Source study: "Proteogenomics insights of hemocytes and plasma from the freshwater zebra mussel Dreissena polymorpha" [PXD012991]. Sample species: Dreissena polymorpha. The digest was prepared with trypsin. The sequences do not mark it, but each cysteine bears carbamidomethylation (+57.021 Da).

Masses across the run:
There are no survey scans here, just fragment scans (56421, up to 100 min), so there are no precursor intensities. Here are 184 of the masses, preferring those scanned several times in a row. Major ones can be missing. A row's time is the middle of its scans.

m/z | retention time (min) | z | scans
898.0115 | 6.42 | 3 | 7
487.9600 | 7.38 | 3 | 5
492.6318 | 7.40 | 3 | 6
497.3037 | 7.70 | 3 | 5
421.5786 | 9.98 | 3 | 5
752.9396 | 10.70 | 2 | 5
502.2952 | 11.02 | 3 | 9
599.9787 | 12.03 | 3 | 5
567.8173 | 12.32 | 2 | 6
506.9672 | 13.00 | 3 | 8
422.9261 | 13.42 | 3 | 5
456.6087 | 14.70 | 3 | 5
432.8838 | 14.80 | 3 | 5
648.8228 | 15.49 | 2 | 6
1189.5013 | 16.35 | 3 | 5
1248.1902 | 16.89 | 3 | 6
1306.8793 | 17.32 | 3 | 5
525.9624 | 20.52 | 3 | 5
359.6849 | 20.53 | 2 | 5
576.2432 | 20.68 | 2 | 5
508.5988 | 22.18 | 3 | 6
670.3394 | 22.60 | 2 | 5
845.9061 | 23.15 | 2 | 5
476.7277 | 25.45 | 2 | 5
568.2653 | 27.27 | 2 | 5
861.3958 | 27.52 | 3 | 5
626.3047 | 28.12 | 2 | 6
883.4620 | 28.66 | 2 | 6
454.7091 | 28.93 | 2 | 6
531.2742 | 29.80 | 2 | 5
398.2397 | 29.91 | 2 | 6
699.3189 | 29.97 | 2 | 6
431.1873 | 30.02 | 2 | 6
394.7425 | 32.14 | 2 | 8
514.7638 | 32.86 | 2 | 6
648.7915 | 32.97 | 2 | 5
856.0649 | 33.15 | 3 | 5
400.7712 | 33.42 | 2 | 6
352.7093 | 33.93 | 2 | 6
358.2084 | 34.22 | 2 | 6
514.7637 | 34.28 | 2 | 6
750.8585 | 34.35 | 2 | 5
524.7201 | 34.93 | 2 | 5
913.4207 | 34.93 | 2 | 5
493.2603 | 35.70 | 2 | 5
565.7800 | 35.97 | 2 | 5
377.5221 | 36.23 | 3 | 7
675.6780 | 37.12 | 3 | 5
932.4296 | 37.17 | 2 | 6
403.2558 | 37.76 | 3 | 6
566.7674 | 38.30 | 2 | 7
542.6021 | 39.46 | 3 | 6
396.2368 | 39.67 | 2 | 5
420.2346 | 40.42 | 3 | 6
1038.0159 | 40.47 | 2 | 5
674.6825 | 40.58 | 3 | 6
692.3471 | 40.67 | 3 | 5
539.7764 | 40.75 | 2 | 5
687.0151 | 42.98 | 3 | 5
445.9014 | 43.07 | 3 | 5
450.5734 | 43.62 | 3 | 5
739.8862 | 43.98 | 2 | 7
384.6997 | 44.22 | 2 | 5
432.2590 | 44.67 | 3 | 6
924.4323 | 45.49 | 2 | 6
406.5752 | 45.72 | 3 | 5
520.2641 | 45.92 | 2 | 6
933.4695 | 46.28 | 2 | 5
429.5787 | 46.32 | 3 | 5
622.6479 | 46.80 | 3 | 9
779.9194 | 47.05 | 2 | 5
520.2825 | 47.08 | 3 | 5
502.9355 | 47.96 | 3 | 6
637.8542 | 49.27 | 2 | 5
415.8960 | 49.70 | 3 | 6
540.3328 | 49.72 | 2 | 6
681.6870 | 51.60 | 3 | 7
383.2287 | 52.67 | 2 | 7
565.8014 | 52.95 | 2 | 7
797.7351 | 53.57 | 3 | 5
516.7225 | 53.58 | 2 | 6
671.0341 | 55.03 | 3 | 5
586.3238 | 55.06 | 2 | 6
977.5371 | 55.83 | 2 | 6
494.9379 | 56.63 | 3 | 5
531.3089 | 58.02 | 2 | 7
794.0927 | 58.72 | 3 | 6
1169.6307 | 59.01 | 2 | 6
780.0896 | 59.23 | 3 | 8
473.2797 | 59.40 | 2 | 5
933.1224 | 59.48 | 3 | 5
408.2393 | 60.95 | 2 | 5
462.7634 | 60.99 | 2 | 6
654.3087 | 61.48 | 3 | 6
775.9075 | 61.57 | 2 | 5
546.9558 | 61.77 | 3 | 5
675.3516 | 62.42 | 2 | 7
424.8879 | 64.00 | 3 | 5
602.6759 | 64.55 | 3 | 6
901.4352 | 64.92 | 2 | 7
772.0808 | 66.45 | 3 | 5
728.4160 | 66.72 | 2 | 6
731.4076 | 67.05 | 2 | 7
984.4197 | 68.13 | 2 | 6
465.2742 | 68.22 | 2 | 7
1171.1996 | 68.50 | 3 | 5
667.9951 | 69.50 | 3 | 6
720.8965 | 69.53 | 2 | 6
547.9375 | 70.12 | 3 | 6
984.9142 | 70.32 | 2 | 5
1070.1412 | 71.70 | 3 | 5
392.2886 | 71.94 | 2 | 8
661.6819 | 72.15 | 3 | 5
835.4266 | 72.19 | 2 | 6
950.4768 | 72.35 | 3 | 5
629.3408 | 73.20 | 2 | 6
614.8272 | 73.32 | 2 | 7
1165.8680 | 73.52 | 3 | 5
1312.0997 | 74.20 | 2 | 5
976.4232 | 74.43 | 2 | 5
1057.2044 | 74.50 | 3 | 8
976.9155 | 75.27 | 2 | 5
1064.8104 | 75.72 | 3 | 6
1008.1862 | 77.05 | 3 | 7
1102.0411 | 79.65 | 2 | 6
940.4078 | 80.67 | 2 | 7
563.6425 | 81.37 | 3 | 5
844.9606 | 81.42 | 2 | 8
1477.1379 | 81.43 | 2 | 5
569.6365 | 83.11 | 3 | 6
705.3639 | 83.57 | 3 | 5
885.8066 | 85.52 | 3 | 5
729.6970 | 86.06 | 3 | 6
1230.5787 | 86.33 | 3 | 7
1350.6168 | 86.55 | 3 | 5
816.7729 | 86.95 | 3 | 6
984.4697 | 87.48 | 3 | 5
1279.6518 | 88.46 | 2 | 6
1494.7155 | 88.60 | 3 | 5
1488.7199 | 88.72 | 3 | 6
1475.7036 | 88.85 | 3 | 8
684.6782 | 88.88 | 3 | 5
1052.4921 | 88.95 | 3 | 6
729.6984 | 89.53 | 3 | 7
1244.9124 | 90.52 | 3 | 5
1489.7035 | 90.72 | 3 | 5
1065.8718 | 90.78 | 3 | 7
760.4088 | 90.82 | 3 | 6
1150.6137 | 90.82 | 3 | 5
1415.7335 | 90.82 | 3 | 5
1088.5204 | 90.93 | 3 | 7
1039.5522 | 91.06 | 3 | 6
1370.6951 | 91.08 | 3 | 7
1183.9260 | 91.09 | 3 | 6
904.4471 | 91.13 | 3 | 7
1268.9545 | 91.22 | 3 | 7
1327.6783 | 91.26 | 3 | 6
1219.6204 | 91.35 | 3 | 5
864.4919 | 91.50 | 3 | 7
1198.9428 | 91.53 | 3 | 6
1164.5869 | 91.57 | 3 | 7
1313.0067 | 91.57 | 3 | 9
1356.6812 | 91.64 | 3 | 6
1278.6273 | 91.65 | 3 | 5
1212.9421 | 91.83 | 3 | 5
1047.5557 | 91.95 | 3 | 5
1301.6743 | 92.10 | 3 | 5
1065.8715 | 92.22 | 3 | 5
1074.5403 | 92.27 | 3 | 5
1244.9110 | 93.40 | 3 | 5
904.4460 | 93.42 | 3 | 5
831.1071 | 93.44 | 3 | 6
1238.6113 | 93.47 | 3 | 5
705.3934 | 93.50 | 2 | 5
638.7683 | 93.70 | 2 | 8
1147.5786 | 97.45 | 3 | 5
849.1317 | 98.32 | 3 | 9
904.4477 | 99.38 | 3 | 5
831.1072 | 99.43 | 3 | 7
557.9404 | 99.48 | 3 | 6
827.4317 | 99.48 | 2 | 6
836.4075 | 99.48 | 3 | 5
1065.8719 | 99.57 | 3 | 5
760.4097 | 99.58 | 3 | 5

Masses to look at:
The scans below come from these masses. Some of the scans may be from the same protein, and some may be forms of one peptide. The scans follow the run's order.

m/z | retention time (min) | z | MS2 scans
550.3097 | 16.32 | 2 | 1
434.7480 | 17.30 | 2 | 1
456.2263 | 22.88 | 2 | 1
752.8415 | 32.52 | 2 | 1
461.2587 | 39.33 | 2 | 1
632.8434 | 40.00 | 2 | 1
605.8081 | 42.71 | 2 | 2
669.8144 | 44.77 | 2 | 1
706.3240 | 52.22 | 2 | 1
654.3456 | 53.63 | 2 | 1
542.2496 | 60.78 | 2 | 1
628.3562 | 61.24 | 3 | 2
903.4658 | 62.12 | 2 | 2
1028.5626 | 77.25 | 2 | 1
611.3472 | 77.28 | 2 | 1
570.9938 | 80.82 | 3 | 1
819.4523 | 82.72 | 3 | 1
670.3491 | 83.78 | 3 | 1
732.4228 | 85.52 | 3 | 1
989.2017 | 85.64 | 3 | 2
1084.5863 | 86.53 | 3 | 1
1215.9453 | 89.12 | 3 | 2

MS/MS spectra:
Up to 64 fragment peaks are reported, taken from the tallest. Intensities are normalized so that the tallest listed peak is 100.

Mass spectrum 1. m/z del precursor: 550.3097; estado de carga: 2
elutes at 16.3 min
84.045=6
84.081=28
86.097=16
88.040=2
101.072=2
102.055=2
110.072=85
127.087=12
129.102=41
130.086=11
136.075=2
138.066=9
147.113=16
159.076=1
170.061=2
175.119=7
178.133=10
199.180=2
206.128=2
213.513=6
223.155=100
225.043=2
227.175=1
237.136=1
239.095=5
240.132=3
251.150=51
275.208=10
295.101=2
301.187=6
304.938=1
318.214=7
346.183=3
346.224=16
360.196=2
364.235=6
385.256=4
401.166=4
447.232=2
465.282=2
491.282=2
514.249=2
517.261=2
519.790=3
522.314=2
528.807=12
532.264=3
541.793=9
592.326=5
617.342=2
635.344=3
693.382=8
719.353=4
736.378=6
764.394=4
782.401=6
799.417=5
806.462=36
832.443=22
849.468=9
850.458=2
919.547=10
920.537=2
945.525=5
Top hit: HIITTSEK[Carbamyl]K, 90%
Source protein: Cytochrome c oxidase subunit 2 (COX2, A0A1P8NLX1)
Annotated peaks:
- imm. E-H2O, 84.045
- imm. K-NH3, 84.081
- imm. L/I, 86.097
- imm. E, 102.055
- imm. H, 110.072
- y1-H2O, 129.102
- y1-NH3, 130.086
- y1, 147.113
- internal-II-CO, 199.180
- a2, 223.155
- internal-II, 227.175
- b2, 251.150
- y2-NH3, 301.187
- y2, 318.214
- b3-H2O, 346.224
- b3, 364.235
- b4, 465.282
- y4-NH3, 517.261
- p-NH3++, 541.793
- y6-NH3, 719.353
- y6, 736.378
- b7-H2O, 764.394
- b7, 782.401
- y7-NH3, 832.443
- y7, 849.468
- y8-NH3, 945.525

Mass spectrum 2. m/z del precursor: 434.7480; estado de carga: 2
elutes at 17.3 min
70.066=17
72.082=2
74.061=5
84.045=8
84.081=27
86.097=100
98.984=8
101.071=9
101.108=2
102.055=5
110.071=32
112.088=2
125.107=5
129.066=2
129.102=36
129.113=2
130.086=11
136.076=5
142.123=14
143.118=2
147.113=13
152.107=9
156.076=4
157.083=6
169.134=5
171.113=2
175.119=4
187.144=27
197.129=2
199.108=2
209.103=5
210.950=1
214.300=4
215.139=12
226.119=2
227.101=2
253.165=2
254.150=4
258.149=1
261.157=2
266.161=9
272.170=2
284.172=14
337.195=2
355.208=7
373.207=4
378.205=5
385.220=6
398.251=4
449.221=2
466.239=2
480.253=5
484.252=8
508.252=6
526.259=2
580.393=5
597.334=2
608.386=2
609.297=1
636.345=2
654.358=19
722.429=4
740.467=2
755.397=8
Top hit: LTGIEAHK, 99%
Source protein: T-complex protein 1 subunit epsilon (DPMN_078867, A0A9D3YRZ6)
Annotated peaks:
- imm. T, 74.061
- imm. E-H2O, 84.045
- imm. K-NH3, 84.081
- imm. L/I, 86.097
- imm. K, 101.108
- imm. E, 102.055
- imm. H, 110.071
- y1-H2O, 129.102
- y1-NH3, 130.086
- internal-GI-CO, 143.118
- y1, 147.113
- internal-GI, 171.113
- a2, 187.144
- b2-H2O, 197.129
- internal-AH, 209.103
- b2, 215.139
- b3-H2O, 254.150
- y2-H2O, 266.161
- y2, 284.172
- y3, 355.208
- y7++, 378.205
- y4-H2O, 466.239
- y4, 484.252
- y5, 597.334
- y6-H2O, 636.345
- y6, 654.358
- y7, 755.397

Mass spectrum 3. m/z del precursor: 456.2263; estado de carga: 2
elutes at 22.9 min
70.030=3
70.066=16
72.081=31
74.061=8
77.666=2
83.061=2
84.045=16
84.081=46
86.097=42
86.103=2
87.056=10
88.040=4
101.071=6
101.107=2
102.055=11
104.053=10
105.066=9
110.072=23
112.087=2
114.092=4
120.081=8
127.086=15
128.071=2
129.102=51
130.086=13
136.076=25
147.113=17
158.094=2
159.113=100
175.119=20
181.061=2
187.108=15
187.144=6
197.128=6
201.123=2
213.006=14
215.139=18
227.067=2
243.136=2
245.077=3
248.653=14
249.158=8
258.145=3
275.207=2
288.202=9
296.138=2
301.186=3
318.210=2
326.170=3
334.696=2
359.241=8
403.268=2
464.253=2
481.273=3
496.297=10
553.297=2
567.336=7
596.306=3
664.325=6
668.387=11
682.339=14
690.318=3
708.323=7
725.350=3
Top hit: SVEDYK[Carbamyl]K, 75%
Source protein: T-complex protein 1 subunit epsilon (DPMN_078867, A0A9D3YRZ6), if the peptide is right
Annotated peaks:
- imm. V, 72.081
- imm. E-H2O, 84.045
- imm. K-NH3, 84.081
- imm. D, 88.040
- imm. K, 101.107
- imm. E, 102.055
- y1-H2O, 129.102
- y1-NH3, 130.086
- imm. Y, 136.076
- y1, 147.113
- a2, 159.113
- b2, 187.108
- y2-NH3, 301.186
- y2, 318.210
- y3-NH3, 464.253
- y3, 481.273
- y4, 596.306
- y5-NH3, 708.323
- y5, 725.350

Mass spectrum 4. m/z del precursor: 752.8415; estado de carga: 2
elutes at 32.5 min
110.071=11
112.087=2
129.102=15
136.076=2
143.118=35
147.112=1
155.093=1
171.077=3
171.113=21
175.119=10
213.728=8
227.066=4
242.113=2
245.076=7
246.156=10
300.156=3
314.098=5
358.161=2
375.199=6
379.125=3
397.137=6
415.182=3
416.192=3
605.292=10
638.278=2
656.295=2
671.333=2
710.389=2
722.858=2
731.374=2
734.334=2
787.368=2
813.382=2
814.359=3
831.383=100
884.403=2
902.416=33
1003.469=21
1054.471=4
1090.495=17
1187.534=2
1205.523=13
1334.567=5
Top hit: GLEDSTAPETEEAR, 99%
Source protein: N-alpha-acetyltransferase 15, NatA auxiliary subunit (DPMN_159697, A0A9D4IN35)
Annotated peaks:
- imm. R-NH3, 112.087
- a2, 143.118
- b2, 171.113
- y1, 175.119
- internal-ED-H2O, 227.066
- internal-ED, 245.076
- y2, 246.156
- b3, 300.156
- internal-LED, 358.161
- y3, 375.199
- b4, 415.182
- y7++, 416.192
- y5, 605.292
- b7-H2O, 656.295
- y6, 734.334
- y7-H2O, 813.382
- y7-NH3, 814.359
- y7, 831.383
- y8-H2O, 884.403
- y8, 902.416
- y9, 1003.469
- y10, 1090.495
- y11-H2O, 1187.534
- y11, 1205.523
- y12, 1334.567

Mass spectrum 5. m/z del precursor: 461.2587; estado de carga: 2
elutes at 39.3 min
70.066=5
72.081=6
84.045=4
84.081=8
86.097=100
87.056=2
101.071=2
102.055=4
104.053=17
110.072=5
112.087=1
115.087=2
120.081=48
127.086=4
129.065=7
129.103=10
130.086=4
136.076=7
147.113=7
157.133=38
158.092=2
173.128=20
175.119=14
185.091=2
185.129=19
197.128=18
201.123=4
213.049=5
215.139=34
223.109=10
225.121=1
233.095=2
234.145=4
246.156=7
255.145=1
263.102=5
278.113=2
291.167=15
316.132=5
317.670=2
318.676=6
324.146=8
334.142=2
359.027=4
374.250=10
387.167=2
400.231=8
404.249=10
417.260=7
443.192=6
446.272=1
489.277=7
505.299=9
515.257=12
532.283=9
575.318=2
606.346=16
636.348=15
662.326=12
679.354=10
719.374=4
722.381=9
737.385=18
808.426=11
Top hit: LAMTTLGSK, 99%
Source protein: T-complex protein 1 subunit epsilon (DPMN_078867, A0A9D3YRZ6)
Annotated peaks:
- imm. K-NH3, 84.081
- imm. L/I, 86.097
- imm. M, 104.053
- y1-H2O, 129.103
- y1-NH3, 130.086
- y1, 147.113
- a2, 157.133
- b2, 185.129
- internal-TL-H2O, 197.128
- internal-TL, 215.139
- internal-MT, 233.095
- y2, 234.145
- y3, 291.167
- internal-MTT-H2O, 316.132
- internal-MTT, 334.142
- y4, 404.249
- y5, 505.299
- y6, 606.346
- y7-H2O, 719.374
- y7, 737.385
- y8, 808.426

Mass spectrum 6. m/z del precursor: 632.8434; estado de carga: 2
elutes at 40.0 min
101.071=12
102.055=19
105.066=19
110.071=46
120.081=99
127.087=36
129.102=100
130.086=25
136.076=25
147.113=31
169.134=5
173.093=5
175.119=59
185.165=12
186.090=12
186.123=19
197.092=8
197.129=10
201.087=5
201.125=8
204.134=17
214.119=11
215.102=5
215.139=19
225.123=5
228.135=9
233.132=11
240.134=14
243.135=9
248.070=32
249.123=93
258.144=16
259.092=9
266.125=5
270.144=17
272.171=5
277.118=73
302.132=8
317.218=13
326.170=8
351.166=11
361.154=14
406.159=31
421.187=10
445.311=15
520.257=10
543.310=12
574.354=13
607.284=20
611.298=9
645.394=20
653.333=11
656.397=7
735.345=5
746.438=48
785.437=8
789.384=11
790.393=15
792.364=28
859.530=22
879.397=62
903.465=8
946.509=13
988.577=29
Top hit: FEELTAEKLGK, 99%
Source protein: T-complex protein 1 subunit epsilon (DPMN_078867, A0A9D3YRZ6)
Annotated peaks:
- imm. E, 102.055
- imm. F, 120.081
- y1-H2O, 129.102
- y1-NH3, 130.086
- y1, 147.113
- y2-H2O, 186.123
- y2, 204.134
- a2, 249.123
- b2, 277.118
- internal-TAE, 302.132
- y3, 317.218
- b3, 406.159
- y4, 445.311
- y5, 574.354
- y6, 645.394
- y7, 746.438
- y8, 859.530
- y9, 988.577

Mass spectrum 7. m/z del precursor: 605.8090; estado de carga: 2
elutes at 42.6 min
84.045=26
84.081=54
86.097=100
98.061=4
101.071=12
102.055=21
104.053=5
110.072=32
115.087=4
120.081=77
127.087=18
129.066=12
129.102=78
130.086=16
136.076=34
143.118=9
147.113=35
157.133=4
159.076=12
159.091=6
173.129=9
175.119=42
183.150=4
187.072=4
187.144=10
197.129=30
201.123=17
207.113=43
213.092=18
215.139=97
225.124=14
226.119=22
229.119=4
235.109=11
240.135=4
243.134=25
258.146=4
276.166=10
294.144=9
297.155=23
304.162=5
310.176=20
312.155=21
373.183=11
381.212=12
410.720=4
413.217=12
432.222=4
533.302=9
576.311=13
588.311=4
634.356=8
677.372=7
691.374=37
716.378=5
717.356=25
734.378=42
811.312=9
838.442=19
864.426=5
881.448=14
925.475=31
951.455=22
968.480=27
Top hit: ELSFGTTK[Carbamyl]ER, 85%
Source protein: T-complex protein 1 subunit epsilon (DPMN_078867, A0A9D3YRZ6)
Annotated peaks:
- imm. E-H2O, 84.045
- imm. L/I, 86.097
- a1, 102.055
- imm. F, 120.081
- internal-GT, 159.076
- internal-LS-CO, 173.129
- y1, 175.119
- internal-LS, 201.123
- internal-SF-CO, 207.113
- a2, 215.139
- b2-H2O, 225.124
- internal-SF, 235.109
- b2, 243.134
- y2, 304.162
- b3-H2O, 312.155
- y7-H2O++, 432.222
- y4, 576.311
- y6-NH3, 717.356
- y6, 734.378
- y7-NH3, 864.426
- y7, 881.448
- y8-NH3, 951.455
- y8, 968.480

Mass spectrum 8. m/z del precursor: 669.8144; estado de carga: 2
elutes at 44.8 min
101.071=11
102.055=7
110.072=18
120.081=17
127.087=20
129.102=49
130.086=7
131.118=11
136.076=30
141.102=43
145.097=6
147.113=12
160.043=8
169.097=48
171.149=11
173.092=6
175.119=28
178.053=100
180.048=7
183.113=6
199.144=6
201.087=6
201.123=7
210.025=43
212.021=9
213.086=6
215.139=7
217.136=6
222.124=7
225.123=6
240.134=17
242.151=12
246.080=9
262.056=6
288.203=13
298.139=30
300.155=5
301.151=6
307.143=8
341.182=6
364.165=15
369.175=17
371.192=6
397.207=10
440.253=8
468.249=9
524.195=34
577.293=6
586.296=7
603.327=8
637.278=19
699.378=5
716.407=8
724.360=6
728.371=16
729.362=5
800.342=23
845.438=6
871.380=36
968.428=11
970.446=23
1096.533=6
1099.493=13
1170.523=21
Top hit: APAEVAYICGCK, 99%
Source protein: Iron-binding zinc finger CDGSH type domain-containing protein (DPMN_042799, A0A9D4D1L4)
Annotated peaks:
- imm. E, 102.055
- y1-H2O, 129.102
- y1-NH3, 130.086
- imm. Y, 136.076
- a2, 141.102
- y1, 147.113
- b2, 169.097
- b3-H2O, 222.124
- b3, 240.134
- internal-PAE, 298.139
- internal-AEV, 300.155
- y2, 307.143
- a4, 341.182
- y3, 364.165
- b4, 369.175
- internal-AEVA, 371.192
- internal-PAEV, 397.207
- a5, 440.253
- b5, 468.249
- y4, 524.195
- y5, 637.278
- y6, 800.342
- y7, 871.380
- y8, 970.446
- y9, 1099.493
- y10, 1170.523

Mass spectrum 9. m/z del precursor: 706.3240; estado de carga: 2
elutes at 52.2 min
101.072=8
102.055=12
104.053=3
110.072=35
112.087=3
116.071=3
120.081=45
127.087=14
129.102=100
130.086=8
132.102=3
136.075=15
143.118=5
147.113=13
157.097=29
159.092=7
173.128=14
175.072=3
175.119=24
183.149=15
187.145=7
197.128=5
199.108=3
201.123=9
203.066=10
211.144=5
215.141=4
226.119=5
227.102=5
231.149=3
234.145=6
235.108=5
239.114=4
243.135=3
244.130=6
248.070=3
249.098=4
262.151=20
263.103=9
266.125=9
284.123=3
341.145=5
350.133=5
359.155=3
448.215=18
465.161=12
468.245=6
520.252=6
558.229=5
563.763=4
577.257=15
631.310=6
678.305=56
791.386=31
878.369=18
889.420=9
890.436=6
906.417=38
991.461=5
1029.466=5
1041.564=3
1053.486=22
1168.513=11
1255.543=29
Top hit: GVSDFDITEGESR, 99%
Source protein: DDHD domain-containing protein (DPMN_034193, A0A9D4M858)
Annotated peaks:
- imm. E, 102.055
- imm. R-NH3, 112.087
- imm. F, 120.081
- a2, 129.102
- b2, 157.097
- internal-SD-CO, 175.072
- y1, 175.119
- internal-IT-CO, 187.145
- internal-IT-H2O, 197.128
- internal-SD, 203.066
- internal-IT, 215.141
- b3-H2O, 226.119
- internal-DF-CO, 235.108
- b3, 244.130
- y2, 262.151
- internal-DF, 263.103
- b4-H2O, 341.145
- internal-SDF, 350.133
- b4, 359.155
- y4, 448.215
- internal-SDFD, 465.161
- y5, 577.257
- y6, 678.305
- y7, 791.386
- y8, 906.417
- y9, 1053.486
- y10, 1168.513
- y11, 1255.543

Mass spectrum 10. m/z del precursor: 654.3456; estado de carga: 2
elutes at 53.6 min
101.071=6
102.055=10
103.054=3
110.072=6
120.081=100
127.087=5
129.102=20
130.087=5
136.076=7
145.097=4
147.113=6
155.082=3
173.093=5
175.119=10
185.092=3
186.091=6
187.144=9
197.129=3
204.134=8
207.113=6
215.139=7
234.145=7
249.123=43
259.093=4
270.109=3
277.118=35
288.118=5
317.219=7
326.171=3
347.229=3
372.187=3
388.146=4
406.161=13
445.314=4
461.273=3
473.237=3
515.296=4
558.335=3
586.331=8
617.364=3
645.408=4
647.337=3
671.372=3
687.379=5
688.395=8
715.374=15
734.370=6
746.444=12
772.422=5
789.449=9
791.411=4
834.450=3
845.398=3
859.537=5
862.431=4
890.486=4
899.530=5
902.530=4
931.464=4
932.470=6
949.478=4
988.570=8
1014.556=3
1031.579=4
Against scan 6, the neutral mass is about 43.00 Da heavier. Shared peaks include that scan's b2, b3, y1, y2 and y3. Moved by the same mass: scan 6's y5 to 617.364, y6 to 688.395, y7 to 789.449, y8 to 902.530, y9 to 1031.579.
Top hit: FEELTAEK[Carbamyl]LGK, 75%
Source protein: T-complex protein 1 subunit epsilon (DPMN_078867, A0A9D3YRZ6), if the peptide is right
Annotated peaks:
- imm. E, 102.055
- imm. F, 120.081
- y1-H2O, 129.102
- y1-NH3, 130.087
- internal-TA-CO, 145.097
- y1, 147.113
- internal-TA-H2O, 155.082
- internal-TA, 173.093
- internal-LT-CO, 187.144
- internal-LT-H2O, 197.129
- y2, 204.134
- internal-LT, 215.139
- a2, 249.123
- internal-EE, 259.093
- b2, 277.118
- y3, 317.219
- internal-AEK[Carbamyl], 372.187
- b3-H2O, 388.146
- b3, 406.161
- internal-TAEK[Carbamyl], 473.237
- y5, 617.364
- y6-NH3, 671.372
- y6, 688.395
- y7-NH3, 772.422
- y7, 789.449
- y8, 902.530
- y9-NH3, 1014.556
- y9, 1031.579

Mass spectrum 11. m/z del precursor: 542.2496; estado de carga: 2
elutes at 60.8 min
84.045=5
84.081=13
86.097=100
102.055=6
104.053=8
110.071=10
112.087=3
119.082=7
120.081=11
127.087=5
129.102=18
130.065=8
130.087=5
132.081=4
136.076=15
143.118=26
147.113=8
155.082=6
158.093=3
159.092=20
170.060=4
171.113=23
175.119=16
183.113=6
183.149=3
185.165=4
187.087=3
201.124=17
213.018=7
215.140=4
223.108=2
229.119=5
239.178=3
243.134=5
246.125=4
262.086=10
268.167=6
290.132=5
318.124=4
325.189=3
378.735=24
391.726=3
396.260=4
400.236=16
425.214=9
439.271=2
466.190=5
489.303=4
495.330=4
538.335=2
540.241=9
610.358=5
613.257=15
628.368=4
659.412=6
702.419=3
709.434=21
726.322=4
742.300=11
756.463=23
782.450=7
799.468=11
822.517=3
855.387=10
Top hit: EVLEFMCR, 98%
Source protein: N-alpha-acetyltransferase 15, NatA auxiliary subunit (DPMN_159697, A0A9D4IN35)
Annotated peaks:
- imm. E-H2O, 84.045
- imm. L/I, 86.097
- a1, 102.055
- imm. M, 104.053
- imm. R-NH3, 112.087
- imm. F, 120.081
- y1-NH3, 158.093
- y1, 175.119
- a2, 201.124
- b2, 229.119
- y2-NH3, 318.124
- y3, 466.190
- y4, 613.257
- y5, 742.300
- y6, 855.387

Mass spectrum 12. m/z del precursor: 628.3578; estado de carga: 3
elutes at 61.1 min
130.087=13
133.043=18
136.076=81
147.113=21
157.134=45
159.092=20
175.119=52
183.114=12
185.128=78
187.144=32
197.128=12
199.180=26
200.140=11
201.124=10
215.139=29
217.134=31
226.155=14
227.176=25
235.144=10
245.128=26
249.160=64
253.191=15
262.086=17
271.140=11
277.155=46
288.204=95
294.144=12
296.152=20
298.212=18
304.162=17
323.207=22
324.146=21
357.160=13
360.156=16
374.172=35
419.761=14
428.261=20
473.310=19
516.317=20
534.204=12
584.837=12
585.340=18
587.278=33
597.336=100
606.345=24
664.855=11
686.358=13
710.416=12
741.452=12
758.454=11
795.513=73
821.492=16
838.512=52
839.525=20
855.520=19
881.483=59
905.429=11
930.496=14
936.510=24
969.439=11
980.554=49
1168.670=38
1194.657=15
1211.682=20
Top hit: unassigned

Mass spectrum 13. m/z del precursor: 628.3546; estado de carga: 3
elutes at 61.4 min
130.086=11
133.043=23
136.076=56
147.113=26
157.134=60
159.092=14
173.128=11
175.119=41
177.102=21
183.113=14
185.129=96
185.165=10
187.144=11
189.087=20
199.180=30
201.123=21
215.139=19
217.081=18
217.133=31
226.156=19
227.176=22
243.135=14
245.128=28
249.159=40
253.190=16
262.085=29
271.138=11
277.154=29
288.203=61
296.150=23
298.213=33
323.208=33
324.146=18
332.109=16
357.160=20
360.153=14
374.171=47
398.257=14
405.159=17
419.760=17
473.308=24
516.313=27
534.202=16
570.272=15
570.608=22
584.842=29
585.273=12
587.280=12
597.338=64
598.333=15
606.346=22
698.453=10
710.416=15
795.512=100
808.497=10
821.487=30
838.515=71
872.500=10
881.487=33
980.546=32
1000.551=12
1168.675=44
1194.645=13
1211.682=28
Top hit: IAILTCPFEPPKPK[Carbamyl]TK, 20% / IAILTCPFEPPK[Carbamyl]PKTK, 10%
The fragments leave the site open.
Source protein: T-complex protein 1 subunit epsilon (DPMN_078867, A0A9D3YRZ6), if the peptide is right
Annotated peaks for the leading candidate:
- y1-NH3, 130.086
- imm. C(cam), 133.043
- y1, 147.113
- a2, 157.134
- b2, 185.129
- b3, 298.213
- internal-PPK, 323.208
- internal-PFE, 374.171
- internal-CPF, 405.159
- y7++, 419.760
- y4, 516.313
- internal-CPFE, 534.202
- y10-H2O++, 597.338
- y10++, 606.346
- y7-NH3, 821.487
- y7, 838.515
- y10-NH3, 1194.645
- y10, 1211.682

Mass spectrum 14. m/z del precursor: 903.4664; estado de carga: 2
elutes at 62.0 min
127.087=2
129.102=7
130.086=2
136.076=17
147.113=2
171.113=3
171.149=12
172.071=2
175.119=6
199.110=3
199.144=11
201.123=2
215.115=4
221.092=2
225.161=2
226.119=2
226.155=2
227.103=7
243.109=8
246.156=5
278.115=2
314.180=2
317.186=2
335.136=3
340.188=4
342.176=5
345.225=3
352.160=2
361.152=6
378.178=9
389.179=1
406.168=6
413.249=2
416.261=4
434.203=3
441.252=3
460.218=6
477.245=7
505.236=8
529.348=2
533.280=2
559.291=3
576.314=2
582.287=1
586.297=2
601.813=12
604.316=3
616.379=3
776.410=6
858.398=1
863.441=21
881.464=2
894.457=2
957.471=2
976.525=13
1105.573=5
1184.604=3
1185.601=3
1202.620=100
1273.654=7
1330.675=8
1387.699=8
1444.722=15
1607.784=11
Top hit: VVYGGGAPEISCSLAVAR, 99%
Source protein: T-complex protein 1 subunit epsilon (DPMN_078867, A0A9D3YRZ6)
Annotated peaks:
- imm. Y, 136.076
- internal-AV, 171.113
- a2, 171.149
- internal-GGG, 172.071
- y1, 175.119
- internal-PE-CO, 199.110
- b2, 199.144
- internal-IS, 201.123
- internal-YG, 221.092
- internal-GAP, 226.119
- internal-PE, 227.103
- internal-GGGA, 243.109
- y2, 246.156
- internal-YGG, 278.115
- internal-YGGG, 335.136
- internal-PEI, 340.188
- y3, 345.225
- internal-ISC, 361.152
- y4, 416.261
- y5, 529.348
- a7, 576.314
- b7-H2O, 586.297
- y11++, 601.813
- b7, 604.316
- y6, 616.379
- y7, 776.410
- y8, 863.441
- p-H2O++, 894.457
- y9, 976.525
- y10, 1105.573
- y11-H2O, 1184.604
- y11-NH3, 1185.601
- y11, 1202.620
- y12, 1273.654
- y13, 1330.675
- y14, 1387.699
- y15, 1444.722
- y16, 1607.784

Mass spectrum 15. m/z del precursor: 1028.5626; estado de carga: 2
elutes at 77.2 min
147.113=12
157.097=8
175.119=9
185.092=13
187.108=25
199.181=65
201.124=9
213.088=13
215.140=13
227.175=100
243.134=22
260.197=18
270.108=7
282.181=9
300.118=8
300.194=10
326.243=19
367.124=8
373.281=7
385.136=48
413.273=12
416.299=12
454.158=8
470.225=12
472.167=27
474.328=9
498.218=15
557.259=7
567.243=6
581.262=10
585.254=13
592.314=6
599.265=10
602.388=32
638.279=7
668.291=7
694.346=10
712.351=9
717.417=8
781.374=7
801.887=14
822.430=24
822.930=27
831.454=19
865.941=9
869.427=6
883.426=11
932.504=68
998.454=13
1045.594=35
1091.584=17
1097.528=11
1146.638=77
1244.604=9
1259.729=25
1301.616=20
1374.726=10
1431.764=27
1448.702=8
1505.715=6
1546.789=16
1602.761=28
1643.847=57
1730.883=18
Top hit: LLVSPDGDITITNDGATILK, 99%
Source protein: T-complex protein 1 subunit epsilon (DPMN_078867, A0A9D3YRZ6)
Annotated peaks:
- y1, 147.113
- internal-SP-CO, 157.097
- internal-SP, 185.092
- internal-VS, 187.108
- a2, 199.181
- internal-PD, 213.088
- internal-IT, 215.140
- b2, 227.175
- y2, 260.197
- internal-PDG, 270.108
- internal-SPD, 300.118
- b3, 326.243
- y3, 373.281
- internal-PDGD, 385.136
- b4, 413.273
- y4, 474.328
- internal-PDGDI, 498.218
- internal-PDGDIT, 599.265
- y6, 602.388
- y7, 717.417
- y16++, 822.430
- y16++ M+1, 822.930
- y8, 831.454
- y17++, 865.941
- y9, 932.504
- y10, 1045.594
- y11, 1146.638
- y12, 1259.729
- y13, 1374.726
- y14, 1431.764
- y15, 1546.789
- y16, 1643.847
- y17, 1730.883

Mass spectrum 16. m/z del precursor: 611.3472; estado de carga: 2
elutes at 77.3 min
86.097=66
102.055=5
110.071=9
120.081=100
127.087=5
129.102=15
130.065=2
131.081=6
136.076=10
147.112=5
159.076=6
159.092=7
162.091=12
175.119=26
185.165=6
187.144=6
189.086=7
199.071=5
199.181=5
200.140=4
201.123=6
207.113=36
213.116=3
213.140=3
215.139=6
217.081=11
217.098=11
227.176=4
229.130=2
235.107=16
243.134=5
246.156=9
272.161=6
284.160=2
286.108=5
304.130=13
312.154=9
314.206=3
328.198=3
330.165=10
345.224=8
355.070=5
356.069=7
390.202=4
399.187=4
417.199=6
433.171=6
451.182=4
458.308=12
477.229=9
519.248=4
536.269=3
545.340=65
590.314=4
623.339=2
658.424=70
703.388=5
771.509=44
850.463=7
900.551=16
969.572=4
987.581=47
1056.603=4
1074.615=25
Top hit: FSSELLSLVAR, 99%
Source protein: Iron-binding zinc finger CDGSH type domain-containing protein (DPMN_042799, A0A9D4D1L4)
Annotated peaks:
- imm. L/I, 86.097
- imm. E, 102.055
- imm. F, 120.081
- y1, 175.119
- internal-SE-CO, 189.086
- internal-SE-H2O, 199.071
- internal-LL-CO, 199.181
- internal-LS, 201.123
- a2, 207.113
- internal-EL-CO, 215.139
- internal-SE, 217.081
- b2-H2O, 217.098
- internal-LL, 227.176
- y2-NH3, 229.130
- b2, 235.107
- internal-EL, 243.134
- y2, 246.156
- b3-H2O, 304.130
- internal-SEL-H2O, 312.154
- internal-LLS, 314.206
- y3-NH3, 328.198
- internal-SEL, 330.165
- y3, 345.224
- internal-SSEL, 417.199
- b4-H2O, 433.171
- b4, 451.182
- y4, 458.308
- y5, 545.340
- y6, 658.424
- y7, 771.509
- y8, 900.551
- y9-H2O, 969.572
- y9, 987.581
- y10-H2O, 1056.603
- y10, 1074.615

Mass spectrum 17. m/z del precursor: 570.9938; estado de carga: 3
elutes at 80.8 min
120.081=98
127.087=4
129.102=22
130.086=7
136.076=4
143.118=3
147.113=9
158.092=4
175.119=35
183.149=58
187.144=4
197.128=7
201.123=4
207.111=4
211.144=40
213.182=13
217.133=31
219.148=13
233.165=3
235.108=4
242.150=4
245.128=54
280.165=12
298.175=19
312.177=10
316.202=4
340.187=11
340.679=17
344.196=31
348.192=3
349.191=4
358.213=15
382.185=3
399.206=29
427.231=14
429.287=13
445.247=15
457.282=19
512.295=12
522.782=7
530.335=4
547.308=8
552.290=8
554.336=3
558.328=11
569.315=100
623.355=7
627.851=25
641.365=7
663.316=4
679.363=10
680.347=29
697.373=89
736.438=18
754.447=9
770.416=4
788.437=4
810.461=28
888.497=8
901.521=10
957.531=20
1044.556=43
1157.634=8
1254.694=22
Top hit: LPFVPISFIQGISHR, 99%
Source protein: Calcium load-activated calcium channel (DPMN_150840, A0A9D4FH83)
Annotated peaks:
- imm. F, 120.081
- y1-NH3, 158.092
- y1, 175.119
- a2, 183.149
- internal-VP, 197.128
- internal-IS, 201.123
- internal-SF-CO, 207.111
- b2, 211.144
- internal-PF-CO, 217.133
- internal-SF, 235.108
- internal-IQ, 242.150
- internal-PF, 245.128
- internal-PIS-H2O, 280.165
- internal-PIS, 298.175
- y2, 312.177
- y6-H2O++, 340.187
- y6-NH3++, 340.679
- internal-PFV, 344.196
- internal-ISF, 348.192
- y6++, 349.191
- b3, 358.213
- y3-NH3, 382.185
- y3, 399.206
- a4, 429.287
- internal-PISF, 445.247
- b4, 457.282
- y4, 512.295
- y9++, 522.782
- y5-NH3, 552.290
- b5, 554.336
- internal-PISFI, 558.328
- y5, 569.315
- y11++, 627.851
- internal-PFVPIS, 641.365
- y6-H2O, 679.363
- y6-NH3, 680.347
- y6, 697.373
- b7-H2O, 736.438
- b7, 754.447
- y7, 810.461
- b8, 901.521
- y8, 957.531
- y9, 1044.556
- y10, 1157.634
- y11, 1254.694

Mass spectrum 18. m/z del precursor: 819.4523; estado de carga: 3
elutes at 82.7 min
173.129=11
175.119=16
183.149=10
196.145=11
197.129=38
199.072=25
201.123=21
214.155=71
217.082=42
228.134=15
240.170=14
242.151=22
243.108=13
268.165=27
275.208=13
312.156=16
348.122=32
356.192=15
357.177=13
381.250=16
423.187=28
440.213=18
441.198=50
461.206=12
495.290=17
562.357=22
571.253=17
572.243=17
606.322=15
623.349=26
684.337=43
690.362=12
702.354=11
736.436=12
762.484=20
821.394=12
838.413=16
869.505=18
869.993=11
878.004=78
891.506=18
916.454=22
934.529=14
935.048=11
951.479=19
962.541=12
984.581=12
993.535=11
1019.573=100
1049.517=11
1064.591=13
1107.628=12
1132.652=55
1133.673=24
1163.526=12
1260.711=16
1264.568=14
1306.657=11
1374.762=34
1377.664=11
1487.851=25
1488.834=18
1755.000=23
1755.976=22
Top hit: QISEMLPGILNQLGAESLSSLKK, 99%
Source protein: Transcription factor BTF3 (DPMN_192604, A0A9D3Y508)
Annotated peaks:
- internal-IS-CO, 173.129
- internal-SE-H2O, 199.072
- internal-IS, 201.123
- a2, 214.155
- internal-SE, 217.082
- internal-LN, 228.134
- b2, 242.151
- internal-NQ, 243.108
- internal-LPG, 268.165
- y2, 275.208
- b3-NH3, 312.156
- internal-SEM, 348.122
- internal-LNQ, 356.192
- internal-LPGI, 381.250
- b4-H2O, 440.213
- b4-NH3, 441.198
- internal-ISEM, 461.206
- internal-PGILN, 495.290
- y5, 562.357
- b5-H2O, 571.253
- b5-NH3, 572.243
- internal-PGILNQ, 623.349
- b6-H2O, 684.337
- b6, 702.354
- y7, 762.484
- b8-H2O, 838.413
- y17-NH3++, 869.505
- y17++, 878.004
- y8, 891.506
- y18++, 934.529
- b9-H2O, 951.479
- y9, 962.541
- y10, 1019.573
- y20++, 1064.591
- y11, 1132.652
- y12, 1260.711
- b12-H2O, 1306.657
- y13, 1374.762
- y14, 1487.851
- y17, 1755.000

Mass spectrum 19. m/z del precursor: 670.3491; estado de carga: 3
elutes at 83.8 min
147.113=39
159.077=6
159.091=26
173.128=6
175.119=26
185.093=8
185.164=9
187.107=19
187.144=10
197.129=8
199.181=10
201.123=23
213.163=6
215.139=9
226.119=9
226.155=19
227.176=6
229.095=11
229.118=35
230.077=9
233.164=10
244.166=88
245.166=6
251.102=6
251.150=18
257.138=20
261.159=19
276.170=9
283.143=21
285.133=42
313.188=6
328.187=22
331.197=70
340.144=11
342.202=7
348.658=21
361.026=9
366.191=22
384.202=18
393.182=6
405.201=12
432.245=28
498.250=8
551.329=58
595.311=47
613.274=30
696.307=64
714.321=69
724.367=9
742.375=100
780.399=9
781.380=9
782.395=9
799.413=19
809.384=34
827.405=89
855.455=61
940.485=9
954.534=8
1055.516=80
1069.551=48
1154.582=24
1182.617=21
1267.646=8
Top hit: HFVNDTLLDVLFYTSPK, 99%
Source protein: DDHD domain-containing protein (DPMN_034193, A0A9D4M858)
Annotated peaks:
- y1, 147.113
- internal-SP, 185.093
- internal-TL-CO, 187.144
- internal-TL-H2O, 197.129
- internal-LL-CO, 199.181
- internal-LD-CO, 201.123
- internal-TL, 215.139
- y2-H2O, 226.155
- internal-LL, 227.176
- internal-LD, 229.118
- internal-ND, 230.077
- internal-LF-CO, 233.164
- y2, 244.166
- a2, 257.138
- internal-LF, 261.159
- b2, 285.133
- y3-H2O, 313.188
- internal-LDV, 328.187
- y3, 331.197
- internal-LLD, 342.202
- b6-H2O++, 348.658
- b3-H2O, 366.191
- b3, 384.202
- b7-H2O++, 405.201
- y4, 432.245
- b4, 498.250
- y5, 595.311
- b5, 613.274
- b6-H2O, 696.307
- b6, 714.321
- y6-H2O, 724.367
- y6, 742.375
- b13-H2O++, 780.399
- a7, 799.413
- b7-H2O, 809.384
- b7, 827.405
- y7, 855.455
- b8, 940.485
- y8, 954.534
- b9, 1055.516
- y9, 1069.551
- b10, 1154.582
- b11, 1267.646

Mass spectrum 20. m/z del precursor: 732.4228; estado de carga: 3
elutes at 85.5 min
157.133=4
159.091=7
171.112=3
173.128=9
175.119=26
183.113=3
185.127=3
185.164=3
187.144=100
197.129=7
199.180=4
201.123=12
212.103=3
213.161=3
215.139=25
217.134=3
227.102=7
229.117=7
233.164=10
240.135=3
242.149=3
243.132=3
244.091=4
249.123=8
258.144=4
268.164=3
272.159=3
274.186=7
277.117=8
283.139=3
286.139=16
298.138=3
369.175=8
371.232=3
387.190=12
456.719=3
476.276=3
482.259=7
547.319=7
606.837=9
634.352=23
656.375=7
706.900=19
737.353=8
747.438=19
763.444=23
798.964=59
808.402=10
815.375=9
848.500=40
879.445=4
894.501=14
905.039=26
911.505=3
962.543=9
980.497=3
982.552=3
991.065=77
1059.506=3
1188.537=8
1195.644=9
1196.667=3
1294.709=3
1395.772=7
Top hit: TLGDLVALTVGNLGENIALRR, 99%
Source protein: Elongation factor Ts, mitochondrial (DPMN_185727, A0A9D4I8P6)
Annotated peaks:
- internal-AL-CO, 157.133
- internal-LG, 171.112
- internal-TV-CO, 173.128
- y1, 175.119
- internal-TV-H2O, 183.113
- internal-AL, 185.127
- internal-LV-CO, 185.164
- a2, 187.144
- b2-H2O, 197.129
- internal-TV, 201.123
- internal-LV, 213.161
- b2, 215.139
- internal-DL, 229.117
- internal-TVG-H2O, 240.135
- internal-EN, 244.091
- internal-TVG, 258.144
- b3, 272.159
- internal-LGD, 286.139
- b4-H2O, 369.175
- b4, 387.190
- b5-H2O, 482.259
- y11++, 606.837
- y12++, 656.375
- y13++, 706.900
- y14++, 763.444
- y15++, 798.964
- y16++, 848.500
- y17++, 905.039
- y8-NH3, 911.505
- y18++, 962.543
- y19-NH3++, 982.552
- y19++, 991.065
- y11-NH3, 1195.644
- y12-NH3, 1294.709
- y13-NH3, 1395.772

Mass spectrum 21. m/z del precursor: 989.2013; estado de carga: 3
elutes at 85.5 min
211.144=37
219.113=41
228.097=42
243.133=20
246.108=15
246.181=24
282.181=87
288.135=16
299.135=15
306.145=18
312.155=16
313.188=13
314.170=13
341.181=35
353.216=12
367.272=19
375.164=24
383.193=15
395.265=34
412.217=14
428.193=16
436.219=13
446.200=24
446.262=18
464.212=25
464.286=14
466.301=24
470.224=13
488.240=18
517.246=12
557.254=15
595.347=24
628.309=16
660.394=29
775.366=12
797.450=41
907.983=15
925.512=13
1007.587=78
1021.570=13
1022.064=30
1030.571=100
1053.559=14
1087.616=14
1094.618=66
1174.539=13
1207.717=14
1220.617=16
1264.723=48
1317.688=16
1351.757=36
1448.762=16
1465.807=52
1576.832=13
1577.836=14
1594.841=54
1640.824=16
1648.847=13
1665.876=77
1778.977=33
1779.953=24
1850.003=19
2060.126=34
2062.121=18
Top hit: AFSSALESIPLALAENSGLSPIHTLAEVK, 99%
Source protein: T-complex protein 1 subunit epsilon (DPMN_078867, A0A9D3YRZ6)
Annotated peaks:
- internal-IP, 211.144
- b2, 219.113
- internal-SSA-H2O, 228.097
- internal-LE, 243.133
- internal-SSA, 246.108
- y2, 246.181
- internal-PLA, 282.181
- b3-H2O, 288.135
- b3, 306.145
- internal-ALE, 314.170
- b4-H2O, 375.164
- internal-IPLA, 395.265
- a5, 436.219
- b5-H2O, 446.200
- y4, 446.262
- b5, 464.212
- internal-PLALA, 466.301
- y11-H2O++, 595.347
- y6, 660.394
- b8-H2O, 775.366
- y7, 797.450
- y18++, 925.512
- y9, 1007.587
- y20-H2O++, 1021.570
- y20-NH3++, 1022.064
- y20++, 1030.571
- y10, 1094.618
- y12, 1264.723
- y13, 1351.757
- y14-NH3, 1448.762
- y14, 1465.807
- y15-H2O, 1576.832
- y15-H2O M+1, 1577.836
- y15, 1594.841
- y16-NH3, 1648.847
- y16, 1665.876
- y17, 1778.977
- y18, 1850.003
- y20, 2060.126

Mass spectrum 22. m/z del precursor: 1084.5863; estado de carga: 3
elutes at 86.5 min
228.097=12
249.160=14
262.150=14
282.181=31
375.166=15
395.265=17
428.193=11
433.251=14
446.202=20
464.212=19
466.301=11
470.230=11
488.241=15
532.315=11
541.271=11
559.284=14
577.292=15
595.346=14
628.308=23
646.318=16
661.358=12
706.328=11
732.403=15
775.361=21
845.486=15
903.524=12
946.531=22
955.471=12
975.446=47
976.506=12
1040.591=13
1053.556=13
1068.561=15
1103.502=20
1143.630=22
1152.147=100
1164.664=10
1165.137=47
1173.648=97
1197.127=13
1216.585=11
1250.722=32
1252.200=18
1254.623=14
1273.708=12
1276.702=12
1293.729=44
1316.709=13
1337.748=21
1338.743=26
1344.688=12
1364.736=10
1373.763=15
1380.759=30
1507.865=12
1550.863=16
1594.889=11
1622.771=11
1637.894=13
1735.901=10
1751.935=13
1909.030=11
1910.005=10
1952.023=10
Against scan 21, this peptide measures about 286.15 Da heavier. Recurring here: that scan's b5. Shifted by that mass: that scan's y4 to 732.403 (y6 here), y6 to 946.531 (y8 here), y9 to 1293.729 (y11 here), y10 to 1380.759 (y12 here), y12 to 1550.863 (y14 here).
Top hit: AFSSALESIPLALAENSGLSPIHTLAEVK[Carbamyl]SR, 90%
Source protein: T-complex protein 1 subunit epsilon (DPMN_078867, A0A9D3YRZ6)
Annotated peaks:
- y2, 262.150
- internal-PLA, 282.181
- b4-H2O, 375.166
- internal-IPLA, 395.265
- y3, 433.251
- b5-H2O, 446.202
- b5, 464.212
- internal-PLALA, 466.301
- y4, 532.315
- b6-H2O, 559.284
- b6, 577.292
- internal-PLALAE, 595.346
- y5, 661.358
- b7, 706.328
- y6, 732.403
- b8-H2O, 775.361
- y7, 845.486
- y8, 946.531
- y18++, 976.506
- y20++, 1068.561
- y22-NH3++, 1165.137
- y22++, 1173.648
- y24++, 1273.708
- y11-NH3, 1276.702
- y11, 1293.729
- y12, 1380.759
- y14, 1550.863
- y15, 1637.894
- y16, 1751.935
- y18, 1952.023

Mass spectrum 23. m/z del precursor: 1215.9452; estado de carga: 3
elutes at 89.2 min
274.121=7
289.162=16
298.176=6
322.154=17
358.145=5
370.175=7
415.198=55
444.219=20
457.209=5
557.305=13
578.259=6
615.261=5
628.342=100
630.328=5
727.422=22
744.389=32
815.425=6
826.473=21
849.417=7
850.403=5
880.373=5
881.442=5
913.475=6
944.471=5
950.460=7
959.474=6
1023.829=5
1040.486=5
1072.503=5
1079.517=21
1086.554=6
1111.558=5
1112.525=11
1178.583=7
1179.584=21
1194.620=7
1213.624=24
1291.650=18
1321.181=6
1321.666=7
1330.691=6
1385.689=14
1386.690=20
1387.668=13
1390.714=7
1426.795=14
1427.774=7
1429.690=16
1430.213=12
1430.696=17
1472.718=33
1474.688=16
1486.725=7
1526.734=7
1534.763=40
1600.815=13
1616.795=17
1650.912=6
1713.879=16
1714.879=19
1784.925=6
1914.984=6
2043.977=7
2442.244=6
Top hit: DIWYPLSMADNLALEEALKSGDCNIVVPIEGGR, 90%
Source protein: DDHD domain-containing protein (DPMN_034193, A0A9D4M858)
Annotated peaks:
- y3, 289.162
- internal-PLS, 298.176
- b3, 415.198
- b4, 578.259
- y6, 628.342
- y7, 727.422
- y8, 826.473
- y11, 1213.624
- y13, 1385.689
- y13 M+1, 1386.690
- y27++, 1429.690
- y14, 1472.718
- y29++, 1534.763
- y15, 1600.815
- y16, 1713.879
- y16 M+1, 1714.879
- y17, 1784.925

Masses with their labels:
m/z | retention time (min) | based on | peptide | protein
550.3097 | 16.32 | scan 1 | HIITTSEK[Carbamyl]K | COX2
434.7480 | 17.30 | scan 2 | LTGIEAHK | T-complex protein 1 subunit epsilon (A0A9D3YRZ6)
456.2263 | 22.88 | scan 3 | SVEDYK[Carbamyl]K (uncertain) | T-complex protein 1 subunit epsilon (A0A9D3YRZ6), if the peptide is right
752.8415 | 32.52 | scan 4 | GLEDSTAPETEEAR | N-alpha-acetyltransferase 15, NatA auxiliary subunit (A0A9D4IN35)
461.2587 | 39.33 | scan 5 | LAMTTLGSK | T-complex protein 1 subunit epsilon (A0A9D3YRZ6)
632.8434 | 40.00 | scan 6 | FEELTAEKLGK | T-complex protein 1 subunit epsilon (A0A9D3YRZ6)
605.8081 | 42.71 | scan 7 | ELSFGTTK[Carbamyl]ER | T-complex protein 1 subunit epsilon (A0A9D3YRZ6)
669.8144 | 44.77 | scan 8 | APAEVAYICGCK | Iron-binding zinc finger CDGSH type domain-containing protein (A0A9D4D1L4)
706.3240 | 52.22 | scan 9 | GVSDFDITEGESR | DDHD domain-containing protein (A0A9D4M858)
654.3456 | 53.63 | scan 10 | FEELTAEK[Carbamyl]LGK (uncertain) | T-complex protein 1 subunit epsilon (A0A9D3YRZ6), if the peptide is right
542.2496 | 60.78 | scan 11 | EVLEFMCR | N-alpha-acetyltransferase 15, NatA auxiliary subunit (A0A9D4IN35)
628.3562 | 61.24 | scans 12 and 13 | IAILTCPFEPPKPK[Carbamyl]TK (only a guess) | T-complex protein 1 subunit epsilon (A0A9D3YRZ6), if the peptide is right
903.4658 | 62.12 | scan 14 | VVYGGGAPEISCSLAVAR | T-complex protein 1 subunit epsilon (A0A9D3YRZ6)
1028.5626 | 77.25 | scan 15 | LLVSPDGDITITNDGATILK | T-complex protein 1 subunit epsilon (A0A9D3YRZ6)
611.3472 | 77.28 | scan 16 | FSSELLSLVAR | Iron-binding zinc finger CDGSH type domain-containing protein (A0A9D4D1L4)
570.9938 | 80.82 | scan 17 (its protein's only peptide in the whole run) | LPFVPISFIQGISHR | Calcium load-activated calcium channel (A0A9D4FH83) (rests on one peptide)
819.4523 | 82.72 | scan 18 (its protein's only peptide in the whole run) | QISEMLPGILNQLGAESLSSLKK | Transcription factor BTF3 (A0A9D3Y508) (rests on one peptide)
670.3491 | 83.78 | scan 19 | HFVNDTLLDVLFYTSPK | DDHD domain-containing protein (A0A9D4M858)
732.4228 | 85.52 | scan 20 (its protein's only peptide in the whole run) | TLGDLVALTVGNLGENIALRR | Elongation factor Ts, mitochondrial (A0A9D4I8P6) (rests on one peptide)
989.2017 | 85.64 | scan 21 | AFSSALESIPLALAENSGLSPIHTLAEVK | T-complex protein 1 subunit epsilon (A0A9D3YRZ6)
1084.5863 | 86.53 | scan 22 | AFSSALESIPLALAENSGLSPIHTLAEVK[Carbamyl]SR | T-complex protein 1 subunit epsilon (A0A9D3YRZ6)
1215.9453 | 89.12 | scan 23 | DIWYPLSMADNLALEEALKSGDCNIVVPIEGGR | DDHD domain-containing protein (A0A9D4M858)

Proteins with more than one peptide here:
- Scans 2, 5, 6, 7, 14, 15, 21 and 22: 8 peptides of T-complex protein 1 subunit epsilon (DPMN_078867, A0A9D3YRZ6). These scans cover residues 28-35, 60-79, 168-176, 345-355, 361-370, 418-435 and 450-480 of its 541 residues. Scans 3, 10 and 13 may belong here too.
- Scans 4 and 11: 2 peptides of N-alpha-acetyltransferase 15, NatA auxiliary subunit (DPMN_159697, A0A9D4IN35). These scans cover residues 127-140 and 672-679 of its 724 residues.
- Scans 8 and 16: 2 peptides of Iron-binding zinc finger CDGSH type domain-containing protein (DPMN_042799, A0A9D4D1L4). These scans cover residues 7-17 and 86-97 of its 145 residues.
- Scans 9, 19 and 23: 3 peptides of DDHD domain-containing protein (DPMN_034193, A0A9D4M858). These scans cover residues 273-305, 422-434 and 523-539 of its 1103 residues.